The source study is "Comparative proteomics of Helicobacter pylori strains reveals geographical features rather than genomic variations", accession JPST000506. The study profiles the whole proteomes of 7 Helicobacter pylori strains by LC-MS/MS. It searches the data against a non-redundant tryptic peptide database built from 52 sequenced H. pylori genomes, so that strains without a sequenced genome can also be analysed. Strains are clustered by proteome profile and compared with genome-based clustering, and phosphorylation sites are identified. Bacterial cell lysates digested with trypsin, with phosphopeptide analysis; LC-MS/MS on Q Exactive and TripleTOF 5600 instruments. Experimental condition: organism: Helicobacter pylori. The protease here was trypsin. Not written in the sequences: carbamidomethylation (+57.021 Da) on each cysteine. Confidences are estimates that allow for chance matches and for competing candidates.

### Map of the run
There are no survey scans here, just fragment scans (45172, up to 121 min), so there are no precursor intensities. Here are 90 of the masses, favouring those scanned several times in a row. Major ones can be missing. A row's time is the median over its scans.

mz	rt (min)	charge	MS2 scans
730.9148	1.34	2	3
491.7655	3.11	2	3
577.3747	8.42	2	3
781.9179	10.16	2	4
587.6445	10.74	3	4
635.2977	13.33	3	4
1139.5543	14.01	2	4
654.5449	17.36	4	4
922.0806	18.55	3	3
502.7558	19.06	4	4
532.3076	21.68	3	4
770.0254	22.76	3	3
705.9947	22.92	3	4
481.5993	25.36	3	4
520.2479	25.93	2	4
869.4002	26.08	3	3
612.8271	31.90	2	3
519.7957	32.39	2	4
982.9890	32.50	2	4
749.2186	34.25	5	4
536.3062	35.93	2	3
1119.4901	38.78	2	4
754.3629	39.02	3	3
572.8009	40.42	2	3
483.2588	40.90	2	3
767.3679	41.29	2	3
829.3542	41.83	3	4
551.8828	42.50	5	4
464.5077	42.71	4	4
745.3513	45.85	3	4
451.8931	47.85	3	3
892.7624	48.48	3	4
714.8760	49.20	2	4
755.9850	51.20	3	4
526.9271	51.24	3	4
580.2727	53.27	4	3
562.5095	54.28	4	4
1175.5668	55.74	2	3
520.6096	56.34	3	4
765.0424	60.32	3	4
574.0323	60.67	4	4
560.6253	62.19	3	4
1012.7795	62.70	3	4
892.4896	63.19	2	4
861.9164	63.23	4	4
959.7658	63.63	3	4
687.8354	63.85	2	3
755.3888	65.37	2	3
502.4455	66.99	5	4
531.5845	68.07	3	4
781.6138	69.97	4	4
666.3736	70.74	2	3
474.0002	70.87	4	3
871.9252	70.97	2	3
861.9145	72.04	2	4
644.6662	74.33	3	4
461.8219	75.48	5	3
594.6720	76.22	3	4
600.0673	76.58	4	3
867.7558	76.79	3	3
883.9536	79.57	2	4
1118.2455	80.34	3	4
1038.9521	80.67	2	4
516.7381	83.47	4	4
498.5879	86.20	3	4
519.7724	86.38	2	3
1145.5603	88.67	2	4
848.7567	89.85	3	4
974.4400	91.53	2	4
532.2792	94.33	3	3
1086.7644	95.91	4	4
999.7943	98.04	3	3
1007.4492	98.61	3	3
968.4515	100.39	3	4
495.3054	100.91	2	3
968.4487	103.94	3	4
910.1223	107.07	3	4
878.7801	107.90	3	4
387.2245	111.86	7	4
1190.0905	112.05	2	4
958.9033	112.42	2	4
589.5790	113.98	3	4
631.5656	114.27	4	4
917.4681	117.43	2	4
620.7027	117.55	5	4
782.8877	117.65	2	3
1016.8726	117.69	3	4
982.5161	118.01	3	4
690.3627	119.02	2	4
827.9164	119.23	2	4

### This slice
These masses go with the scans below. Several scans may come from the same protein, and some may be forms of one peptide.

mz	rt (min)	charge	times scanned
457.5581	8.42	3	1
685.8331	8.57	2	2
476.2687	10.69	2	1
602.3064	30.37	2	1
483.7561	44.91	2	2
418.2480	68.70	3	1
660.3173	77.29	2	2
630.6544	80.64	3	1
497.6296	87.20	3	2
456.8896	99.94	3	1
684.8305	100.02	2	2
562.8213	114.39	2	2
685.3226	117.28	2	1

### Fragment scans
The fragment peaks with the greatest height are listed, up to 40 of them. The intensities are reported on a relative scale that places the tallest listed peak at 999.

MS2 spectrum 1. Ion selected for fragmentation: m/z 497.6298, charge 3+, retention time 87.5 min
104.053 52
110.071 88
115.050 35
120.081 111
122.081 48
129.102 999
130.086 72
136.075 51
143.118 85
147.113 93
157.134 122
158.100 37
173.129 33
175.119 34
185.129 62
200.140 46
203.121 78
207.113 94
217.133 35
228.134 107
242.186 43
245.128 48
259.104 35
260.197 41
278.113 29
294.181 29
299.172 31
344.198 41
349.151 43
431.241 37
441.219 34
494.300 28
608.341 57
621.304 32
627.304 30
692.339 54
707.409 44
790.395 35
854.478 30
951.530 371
Ion assignments: y1 +K (147.113); y2 +I (260.197); y4 +YA (494.300); y5 +N (608.341); y6 +V (707.409); y7 +F (854.478); y8 +P (951.530); b2 +GG (115.050); b3 +I (228.134); b4 +A (299.172); y1-H2O (129.102); y1-NH3 (130.086); y2-H2O (242.186); a3 (200.140); internal-PFV (344.198); internal-NYA (349.151); internal-PFVNY (621.304); internal-PFVNYA (692.339); F immonium (120.081); Y immonium (136.075)
Top hit: GGIAIKPFVNYAIK, probability 0.99

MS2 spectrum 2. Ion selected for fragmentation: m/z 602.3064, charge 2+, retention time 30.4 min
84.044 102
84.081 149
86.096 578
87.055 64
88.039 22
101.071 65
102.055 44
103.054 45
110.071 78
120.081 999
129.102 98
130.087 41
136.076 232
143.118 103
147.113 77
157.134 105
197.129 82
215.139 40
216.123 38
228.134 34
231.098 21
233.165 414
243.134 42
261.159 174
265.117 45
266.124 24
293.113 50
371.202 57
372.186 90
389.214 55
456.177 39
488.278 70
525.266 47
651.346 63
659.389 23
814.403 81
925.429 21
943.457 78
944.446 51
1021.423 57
Ion assignments: y1 +K (147.113); y3 +QN (389.214); y4 +V (488.278); y5 +Y (651.346); y6 +Y (814.403); b2 +FL (261.159); b7 (943.457); y1-H2O (129.102); y1-NH3 (130.087); y3-H2O (371.202); a2 (233.165); internal-LE-CO (215.139); internal-VQ (228.134); internal-LE (243.134); internal-EY-CO (265.117); internal-EY (293.113); internal-EYY (456.177); E-H2O immonium (84.044); K-NH3 immonium (84.081); L/I immonium (86.096); N immonium (87.055); Q immonium (101.071); E immonium (102.055); F immonium (120.081); Y immonium (136.076)
Top hit: FLEYYVQNK, probability 0.99

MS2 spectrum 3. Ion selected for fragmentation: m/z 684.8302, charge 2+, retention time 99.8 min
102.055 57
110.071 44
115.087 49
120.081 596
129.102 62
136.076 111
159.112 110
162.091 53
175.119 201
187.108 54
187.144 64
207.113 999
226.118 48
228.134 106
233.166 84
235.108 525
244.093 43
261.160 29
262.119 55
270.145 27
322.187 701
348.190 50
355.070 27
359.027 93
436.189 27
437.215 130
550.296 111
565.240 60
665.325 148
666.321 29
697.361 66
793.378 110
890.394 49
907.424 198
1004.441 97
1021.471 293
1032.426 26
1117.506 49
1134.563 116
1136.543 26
Ion assignments: y1 +R (175.119); y2 +F (322.187); y3 +D (437.215); y4 +L (550.296); y5 +D (665.325); y6 +Q (793.378); y7 +N (907.424); y8 +N (1021.471); y9 +L (1134.563); b2 +SF (235.108); b3 +L (348.190); y7-NH3 (890.394); y8-NH3 (1004.441); a2 (207.113); internal-LN (228.134); internal-FL-CO (233.166); internal-QD (244.093); internal-FL (261.160); F immonium (120.081)
Top hit: SFLNNQDLDFR, probability 0.99

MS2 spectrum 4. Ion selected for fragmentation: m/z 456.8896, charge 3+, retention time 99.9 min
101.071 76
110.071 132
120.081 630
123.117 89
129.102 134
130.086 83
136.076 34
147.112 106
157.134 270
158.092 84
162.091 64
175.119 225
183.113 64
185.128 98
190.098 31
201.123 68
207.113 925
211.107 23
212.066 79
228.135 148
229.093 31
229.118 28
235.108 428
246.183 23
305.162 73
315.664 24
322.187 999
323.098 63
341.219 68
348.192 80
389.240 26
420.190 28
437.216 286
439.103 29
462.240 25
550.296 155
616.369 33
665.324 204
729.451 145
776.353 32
Same neutral mass as scan 3, at another charge and at about the same time. Shared peaks include scan 3's b2, b3, y1, y2, y3, y4 and y5.
Ion assignments: y1 +R (175.119); y2 +F (322.187); y3 +D (437.216); y4 +L (550.296); y5 +D (665.324); b2 +SF (235.108); b3 +L (348.192); y1-NH3 (158.092); y2-NH3 (305.162); y3-NH3 (420.190); y6-NH3 (776.353); a2 (207.113); internal-DL-CO (201.123); internal-LN (228.135); internal-NN (229.093); internal-DL (229.118); Q immonium (101.071); F immonium (120.081)
Top hit: SFLNNQDLDFR, probability 0.99

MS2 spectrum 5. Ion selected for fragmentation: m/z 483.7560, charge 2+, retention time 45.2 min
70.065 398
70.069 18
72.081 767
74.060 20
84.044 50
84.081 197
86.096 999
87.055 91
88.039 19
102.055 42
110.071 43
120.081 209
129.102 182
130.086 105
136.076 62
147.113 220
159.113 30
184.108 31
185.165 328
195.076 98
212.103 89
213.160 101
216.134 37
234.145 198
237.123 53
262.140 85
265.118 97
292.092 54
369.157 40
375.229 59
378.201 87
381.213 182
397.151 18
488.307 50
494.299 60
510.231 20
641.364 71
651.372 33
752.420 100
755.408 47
Ion assignments: y1 +K (147.113); y2 +S (234.145); y3 +F (381.213); y4 +L (494.299); y5 +F (641.364); y6 +N (755.408); b2 +NP (212.103); y1-H2O (129.102); y1-NH3 (130.086); y2-H2O (216.134); b2-NH3 (195.076); a1 (87.055); a2 (184.108); P immonium (70.065); K-NH3 immonium (84.081); L/I immonium (86.096); F immonium (120.081)
Top hit: NPNFLFSK, probability 0.99

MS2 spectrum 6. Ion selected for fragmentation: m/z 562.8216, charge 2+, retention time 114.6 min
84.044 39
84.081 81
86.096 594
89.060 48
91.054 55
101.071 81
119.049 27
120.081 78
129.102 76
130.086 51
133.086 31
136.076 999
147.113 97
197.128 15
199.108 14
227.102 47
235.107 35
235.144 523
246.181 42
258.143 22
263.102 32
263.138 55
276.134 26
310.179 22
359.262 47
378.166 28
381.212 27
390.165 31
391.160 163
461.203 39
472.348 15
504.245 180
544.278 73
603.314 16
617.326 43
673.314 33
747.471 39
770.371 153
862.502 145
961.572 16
Ion assignments: y1 +K (147.113); y2 +V (246.181); y3 +I (359.262); y4 +L (472.348); y6 +FQ (747.471); y7 +D (862.502); y8 +V (961.572); b2 +YV (263.138); b3 +D (378.166); y1-H2O (129.102); y1-NH3 (130.086); a2 (235.144); internal-DF-CO (235.107); internal-DF (263.102); internal-FQ (276.134); internal-DFQ (391.160); internal-DFQL (504.245); Q-NH3 immonium (84.044); K-NH3 immonium (84.081); L/I immonium (86.096); Q immonium (101.071); F immonium (120.081); Y immonium (136.076)
Top hit: YVDFQLIVK, probability 0.99

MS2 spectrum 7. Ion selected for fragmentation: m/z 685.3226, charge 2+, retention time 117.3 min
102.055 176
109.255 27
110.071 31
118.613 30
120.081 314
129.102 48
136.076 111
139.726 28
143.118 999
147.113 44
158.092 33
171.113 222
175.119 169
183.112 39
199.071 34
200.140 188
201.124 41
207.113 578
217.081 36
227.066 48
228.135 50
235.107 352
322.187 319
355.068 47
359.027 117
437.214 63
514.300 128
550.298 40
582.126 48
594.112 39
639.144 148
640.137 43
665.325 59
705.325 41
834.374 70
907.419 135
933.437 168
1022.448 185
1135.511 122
Relative to scan 4, the neutral mass is about 0.98 Da heavier. The peaks in common include that scan's b2, y1, y2, y3, y4 and y5.
Ion assignments: y1 +R (175.119); y2 +F (322.187); y3 +D (437.214); y4 +L (550.298); y5 +D (665.325); y7 +NQ (907.419); y8 +N(deam) (1022.448); b2 +SF (235.107); b6 (705.325); b8 +DL (933.437); y1-NH3 (158.092); a2 (207.113); F immonium (120.081)
Top hit: SFLN(deam)NQDLDFR, probability 0.98

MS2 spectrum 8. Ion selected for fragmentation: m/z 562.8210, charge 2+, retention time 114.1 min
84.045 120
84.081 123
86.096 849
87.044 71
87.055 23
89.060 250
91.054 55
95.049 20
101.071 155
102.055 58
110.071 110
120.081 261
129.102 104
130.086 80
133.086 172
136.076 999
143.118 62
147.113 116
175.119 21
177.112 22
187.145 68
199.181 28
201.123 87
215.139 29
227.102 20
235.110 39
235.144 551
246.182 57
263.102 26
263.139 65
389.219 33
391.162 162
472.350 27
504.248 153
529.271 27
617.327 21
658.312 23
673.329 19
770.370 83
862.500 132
Same precursor as scan 6. Recurring here: scan 6's b2, y1, y2, y4 and y7.
Ion assignments: y1 +K (147.113); y2 +V (246.182); y4 +LI (472.350); y7 +DFQ (862.500); b2 +YV (263.139); y1-H2O (129.102); y1-NH3 (130.086); a2 (235.144); internal-DF-CO (235.110); internal-DF (263.102); internal-FQL (389.219); internal-DFQ (391.162); internal-DFQL (504.248); Q-NH3 immonium (84.045); K-NH3 immonium (84.081); L/I immonium (86.096); Q immonium (101.071); F immonium (120.081); Y immonium (136.076)
Top hit: YVDFQLIVK, probability 0.95

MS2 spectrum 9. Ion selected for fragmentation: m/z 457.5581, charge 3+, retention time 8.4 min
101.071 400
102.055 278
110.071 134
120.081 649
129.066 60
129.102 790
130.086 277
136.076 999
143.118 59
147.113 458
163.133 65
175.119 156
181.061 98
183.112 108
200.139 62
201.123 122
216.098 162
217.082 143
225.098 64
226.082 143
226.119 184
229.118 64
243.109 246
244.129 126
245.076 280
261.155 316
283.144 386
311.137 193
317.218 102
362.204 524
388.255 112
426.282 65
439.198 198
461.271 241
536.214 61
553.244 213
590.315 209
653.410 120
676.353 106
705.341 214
Ion assignments: y1 +K (147.113); y2 +N (261.155); y3 +T (362.204); y4 +V (461.271); y5 +E (590.315); y6 +D (705.341); b2 +YF (311.137); b3 +Q (439.198); b4 +N (553.244); y1-H2O (129.102); y1-NH3 (130.086); y2-NH3 (244.129); b4-NH3 (536.214); a2 (283.144); internal-VT-H2O (183.112); internal-VT (201.123); internal-TN (216.098); internal-DE-CO (217.082); internal-ID (229.118); internal-QN (243.109); internal-DE (245.076); Q immonium (101.071); E immonium (102.055); F immonium (120.081); Y immonium (136.076)
Top hit: YFQNIDEVTNK, probability 0.99

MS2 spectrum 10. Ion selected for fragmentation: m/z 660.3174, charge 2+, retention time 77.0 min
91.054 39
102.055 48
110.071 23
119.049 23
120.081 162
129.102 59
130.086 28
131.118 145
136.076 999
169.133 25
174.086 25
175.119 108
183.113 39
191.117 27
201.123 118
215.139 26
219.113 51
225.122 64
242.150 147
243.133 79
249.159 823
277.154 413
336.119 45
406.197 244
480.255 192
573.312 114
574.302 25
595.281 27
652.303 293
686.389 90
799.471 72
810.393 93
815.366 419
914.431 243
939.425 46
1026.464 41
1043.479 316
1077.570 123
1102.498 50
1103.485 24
Ion assignments: y1 +R (175.119); y4 +FAS (480.255); y5 +D (595.281); y6 +G (652.303); y7 +Y (815.366); y8 +V (914.431); y9 +E (1043.479); b2 +YL (277.154); b3 +E (406.197); a2 (249.159); internal-FA-CO (191.117); internal-LE-CO (215.139); internal-FA (219.113); internal-LE-H2O (225.122); internal-LE (243.133); internal-YGD (336.119); E immonium (102.055); F immonium (120.081); Y immonium (136.076)
Top hit: YLEVYGDFASR, probability 0.99
Probable co-eluting peptide: LQYDIIGINNR, 2+, precursor 659.86. Ions: b2 (242.150); y5 (573.312); y6 (686.389); y7 (799.471); y9 (1077.570)

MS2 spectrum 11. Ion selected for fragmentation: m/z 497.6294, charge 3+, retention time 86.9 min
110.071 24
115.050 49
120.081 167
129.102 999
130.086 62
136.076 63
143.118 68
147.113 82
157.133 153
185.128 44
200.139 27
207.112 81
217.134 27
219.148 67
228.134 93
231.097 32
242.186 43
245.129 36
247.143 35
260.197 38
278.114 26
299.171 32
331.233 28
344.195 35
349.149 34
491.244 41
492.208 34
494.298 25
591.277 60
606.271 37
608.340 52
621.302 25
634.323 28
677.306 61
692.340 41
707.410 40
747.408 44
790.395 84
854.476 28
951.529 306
Same precursor as scan 1. The peaks in common include that scan's b4, y1, y2, y4, y5, y6, y7 and y8.
Ion assignments: y1 +K (147.113); y2 +I (260.197); y3 +A (331.233); y4 +Y (494.298); y5 +N (608.340); y6 +V (707.410); y7 +F (854.476); y8 +P (951.529); b2 +GG (115.050); b3 +I (228.134); b4 +A (299.171); y1-H2O (129.102); y1-NH3 (130.086); y2-H2O (242.186); a3 (200.139); internal-PFV (344.195); internal-NYA (349.149); internal-PFVNY (621.302); internal-PFVNYA (692.340); F immonium (120.081); Y immonium (136.076)
Top hit: GGIAIKPFVNYAIK, probability 0.99
Probable co-eluting peptide: TEFNVILADSGAEK, 3+, precursor 498.59. Ions: b2 (231.097); y5 (491.244); b4 (492.208); b5 (591.277); y6 (606.271); y7 (677.306); y8 (790.395)

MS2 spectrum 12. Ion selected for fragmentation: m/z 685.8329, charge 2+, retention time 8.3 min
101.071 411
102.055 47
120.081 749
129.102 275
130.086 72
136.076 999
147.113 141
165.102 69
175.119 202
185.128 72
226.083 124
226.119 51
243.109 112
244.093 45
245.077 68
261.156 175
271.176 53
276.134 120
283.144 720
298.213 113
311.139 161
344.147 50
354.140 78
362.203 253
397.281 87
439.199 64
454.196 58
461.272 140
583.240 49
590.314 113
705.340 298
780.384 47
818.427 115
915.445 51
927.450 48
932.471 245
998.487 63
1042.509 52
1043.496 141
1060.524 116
The same neutral mass as scan 9, at another charge and at about the same time. The peaks in common include scan 9's b2, b3, y1, y2, y3, y4, y5 and y6.
Ion assignments: y1 +K (147.113); y2 +N (261.156); y3 +T (362.203); y4 +V (461.272); y5 +E (590.314); y6 +D (705.340); y7 +I (818.427); y8 +N (932.471); y9 +Q (1060.524); b2 +YF (311.139); b3 +Q (439.199); y1-H2O (129.102); y1-NH3 (130.086); y8-NH3 (915.445); y9-H2O (1042.509); y9-NH3 (1043.496); a2 (283.144); internal-QN (243.109); internal-DE (245.077); internal-FQ (276.134); internal-DEV (344.147); Q immonium (101.071); E immonium (102.055); F immonium (120.081); Y immonium (136.076)
Top hit: YFQNIDEVTNK, probability 0.99

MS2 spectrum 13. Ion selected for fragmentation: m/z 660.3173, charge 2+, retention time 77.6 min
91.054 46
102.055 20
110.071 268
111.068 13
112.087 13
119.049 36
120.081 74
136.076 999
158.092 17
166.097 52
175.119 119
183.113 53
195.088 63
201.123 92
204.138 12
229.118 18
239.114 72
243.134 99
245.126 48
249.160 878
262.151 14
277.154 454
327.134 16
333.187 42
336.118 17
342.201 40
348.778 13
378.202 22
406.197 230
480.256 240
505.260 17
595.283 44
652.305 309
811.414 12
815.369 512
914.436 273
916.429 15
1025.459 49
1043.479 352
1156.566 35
Same precursor as scan 10. Recurring here: that scan's b3, y1, y4, y5, y6, y7, y8 and y9.
Ion assignments: y1 +R (175.119); y2 +S (262.151); y3 +A (333.187); y4 +F (480.256); y5 +D (595.283); y6 +G (652.305); y7 +Y (815.369); y8 +V (914.436); y9 +E (1043.479); y10 +L (1156.566); b2 +YL (277.154); b3 +E (406.197); b4 +V (505.260); y1-NH3 (158.092); y2-NH3 (245.126); y9-H2O (1025.459); a2 (249.160); a3 (378.202); internal-EV-CO (201.123); internal-EV (229.118); internal-LE (243.134); internal-YGD (336.118); internal-LEV (342.201); E immonium (102.055); R-NH3 immonium (112.087); F immonium (120.081); Y immonium (136.076)
Top hit: YLEVYGDFASR, probability 0.99

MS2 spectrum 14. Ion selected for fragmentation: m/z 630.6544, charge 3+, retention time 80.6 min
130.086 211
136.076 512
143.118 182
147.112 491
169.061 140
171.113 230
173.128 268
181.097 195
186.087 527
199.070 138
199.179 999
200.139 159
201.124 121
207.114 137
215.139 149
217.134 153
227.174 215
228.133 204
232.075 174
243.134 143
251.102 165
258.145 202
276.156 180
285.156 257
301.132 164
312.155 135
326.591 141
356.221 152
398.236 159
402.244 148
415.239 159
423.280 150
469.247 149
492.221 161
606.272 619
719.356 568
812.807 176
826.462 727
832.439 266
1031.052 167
Ion assignments: y1 +K (147.112); y2 +E (276.156); y4 +TD (492.221); y5 +N (606.272); y6 +L (719.356); y7 +L (832.439); b2 +LI (227.174); b3 +E (356.221); y1-NH3 (130.086); y2-H2O (258.145); a2 (199.179)
Top hit: LIESLQEN(deam)ELLNTDEK at M+1, probability 0.55 / LIESLQ(deam)ENELLNTDEK at M+1, probability 0.25 / LIESLQENELLNTDEK at M+2, probability 0.10
Either deamidation, or the instrument picked a heavier isotope.

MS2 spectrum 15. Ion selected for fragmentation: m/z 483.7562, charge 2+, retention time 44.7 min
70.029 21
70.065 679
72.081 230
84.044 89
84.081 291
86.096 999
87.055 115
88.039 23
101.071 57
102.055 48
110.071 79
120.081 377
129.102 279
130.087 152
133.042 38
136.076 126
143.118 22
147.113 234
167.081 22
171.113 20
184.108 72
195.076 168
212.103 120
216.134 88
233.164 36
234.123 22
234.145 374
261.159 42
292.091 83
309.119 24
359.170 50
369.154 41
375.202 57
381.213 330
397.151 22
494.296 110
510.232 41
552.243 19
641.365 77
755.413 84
Same precursor as scan 5. Recurring here: that scan's b2, y1, y2, y3, y4, y5 and y6.
Ion assignments: y1 +K (147.113); y2 +S (234.145); y3 +F (381.213); y4 +L (494.296); y5 +F (641.365); y6 +N (755.413); b2 +NP (212.103); y1-H2O (129.102); y1-NH3 (130.087); y2-H2O (216.134); b2-NH3 (195.076); b3-NH3 (309.119); a1 (87.055); a2 (184.108); internal-FL-CO (233.164); internal-FL (261.159); internal-PNF (359.170); internal-NFL (375.202); P immonium (70.065); K-NH3 immonium (84.081); L/I immonium (86.096); F immonium (120.081)
Top hit: NPNFLFSK, probability 0.99

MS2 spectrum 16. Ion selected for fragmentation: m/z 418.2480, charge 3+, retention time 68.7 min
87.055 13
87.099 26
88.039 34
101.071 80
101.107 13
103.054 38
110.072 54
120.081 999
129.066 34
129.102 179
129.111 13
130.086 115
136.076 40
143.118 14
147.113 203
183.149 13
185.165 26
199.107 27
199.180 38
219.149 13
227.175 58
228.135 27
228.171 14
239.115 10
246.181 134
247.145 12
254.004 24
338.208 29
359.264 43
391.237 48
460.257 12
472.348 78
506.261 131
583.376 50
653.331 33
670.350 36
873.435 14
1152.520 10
Relative to scan 6, this peptide measures about 128.09 Da heavier. The peaks in common include that scan's y1, y2, y3 and y4. Shifted by that mass: scan 6's b2 to 391.237 (b3 here), b3 to 506.261 (b4 here).
Ion assignments: y1 +K (147.113); y2 +V (246.181); y3 +I (359.264); y4 +L (472.348); b3 +KYV (391.237); b4 +D (506.261); b5 +F (653.331); y1-H2O (129.102); y1-NH3 (130.086); y2-H2O (228.171); y5-NH3 (583.376); a1 (101.107); internal-LI-CO (199.180); internal-LI (227.175); D immonium (88.039); Q immonium (101.071); F immonium (120.081); Y immonium (136.076)
Top hit: KYVDFQLIVK, probability 0.99

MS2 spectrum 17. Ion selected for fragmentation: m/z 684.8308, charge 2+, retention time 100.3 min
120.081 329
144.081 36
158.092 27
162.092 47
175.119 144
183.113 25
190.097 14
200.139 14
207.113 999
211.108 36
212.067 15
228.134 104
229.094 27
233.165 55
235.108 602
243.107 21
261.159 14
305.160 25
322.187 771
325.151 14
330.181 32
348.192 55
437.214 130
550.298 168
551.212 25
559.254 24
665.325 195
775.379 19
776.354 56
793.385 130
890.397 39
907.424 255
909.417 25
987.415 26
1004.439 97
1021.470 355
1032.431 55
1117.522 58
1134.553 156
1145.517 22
Same neutral mass as scan 4, in a different charge state and at about the same time. Recurring here: that scan's b2, b3, y1, y2, y3, y4 and y5.
Ion assignments: y1 +R (175.119); y2 +F (322.187); y3 +D (437.214); y4 +L (550.298); y5 +D (665.325); y6 +Q (793.385); y7 +N (907.424); y8 +N (1021.470); y9 +L (1134.553); b2 +SF (235.108); b3 +L (348.192); y1-NH3 (158.092); y2-NH3 (305.160); y6-H2O (775.379); y6-NH3 (776.354); y7-NH3 (890.397); y8-NH3 (1004.439); y9-NH3 (1117.522); b3-H2O (330.181); b5-NH3 (559.254); a2 (207.113); internal-LN-CO (200.139); internal-LN (228.134); internal-NN (229.094); internal-FL-CO (233.165); internal-NQ (243.107); internal-FL (261.159); F immonium (120.081)
Top hit: SFLNNQDLDFR, probability 0.99

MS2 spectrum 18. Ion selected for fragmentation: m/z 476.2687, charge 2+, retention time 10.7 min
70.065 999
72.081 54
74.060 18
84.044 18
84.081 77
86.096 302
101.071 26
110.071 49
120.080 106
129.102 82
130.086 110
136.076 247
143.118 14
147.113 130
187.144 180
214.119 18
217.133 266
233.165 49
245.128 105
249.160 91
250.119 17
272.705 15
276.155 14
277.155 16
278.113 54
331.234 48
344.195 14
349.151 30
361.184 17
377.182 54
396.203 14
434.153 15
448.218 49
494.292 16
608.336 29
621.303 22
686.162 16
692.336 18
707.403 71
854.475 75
Relative to scan 11, the neutral mass is about 539.34 Da lighter. Recurring here: that scan's y1, y3, y4, y5, y6 and y7.
Ion assignments: y1 +K (147.113); y3 +AI (331.234); y4 +Y (494.292); y5 +N (608.336); y6 +V (707.403); y7 +F (854.475); b2 +PF (245.128); b3 +V (344.195); b5 +NY (621.303); b6 +A (692.336); y1-H2O (129.102); y1-NH3 (130.086); a2 (217.133); internal-VN (214.119); internal-NY-CO (250.119); internal-NY (278.113); internal-NYA (349.151); internal-FVN (361.184); internal-VNY (377.182); internal-VNYA (448.218); P immonium (70.065); V immonium (72.081); K-NH3 immonium (84.081); L/I immonium (86.096); F immonium (120.080); Y immonium (136.076)
Top hit: PFVNYAIK, probability 0.99

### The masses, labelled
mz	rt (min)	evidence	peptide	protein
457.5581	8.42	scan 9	YFQNIDEVTNK	Sodium:calcium antiporter (A0ABD4B3S0)
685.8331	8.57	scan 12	YFQNIDEVTNK	Sodium:calcium antiporter (A0ABD4B3S0)
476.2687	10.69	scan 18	PFVNYAIK	queF
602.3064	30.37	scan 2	FLEYYVQNK	Sodium:calcium antiporter (A0ABD4B3S0)
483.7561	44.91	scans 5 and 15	NPNFLFSK	cagS
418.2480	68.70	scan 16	KYVDFQLIVK	Flagellar motor-switch protein (A0A377RP45)
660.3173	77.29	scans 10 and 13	YLEVYGDFASR	queF
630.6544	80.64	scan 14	LIESLQEN(deam)ELLNTDEK at M+1 (uncertain)	cagS
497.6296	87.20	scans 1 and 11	GGIAIKPFVNYAIK	queF
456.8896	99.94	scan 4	SFLNNQDLDFR	Sodium:calcium antiporter (A0ABD4B3S0)
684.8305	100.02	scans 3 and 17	SFLNNQDLDFR	Sodium:calcium antiporter (A0ABD4B3S0)
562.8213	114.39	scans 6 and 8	YVDFQLIVK	Flagellar motor-switch protein (A0A377RP45)
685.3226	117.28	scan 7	SFLN(deam)NQDLDFR	Sodium:calcium antiporter (A0ABD4B3S0)

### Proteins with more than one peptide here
- Scans 1, 10, 11, 13 and 18: 3 peptides of NADPH-dependent 7-cyano-7-deazaguanine reductase (queF, O25959). These scans cover residues 110-134 of its 148 residues.
- Scans 2, 3, 4, 7, 9, 12 and 17: 3 peptides of Sodium:calcium antiporter (AM496_07515, A0ABD4B3S0). These scans cover residues 101-111, 198-206 and 246-256 of its 268 residues.
- Scans 5, 14 and 15: 2 peptides of CagS protein (cagS, E0WJS1). These scans cover residues 22-37 and 105-112 of its 199 residues.
- Scans 6, 8 and 16: 2 peptides of Flagellar motor-switch protein (NCTC13094_00246, A0A377RP45). These scans cover residues 83-92 of its 178 residues.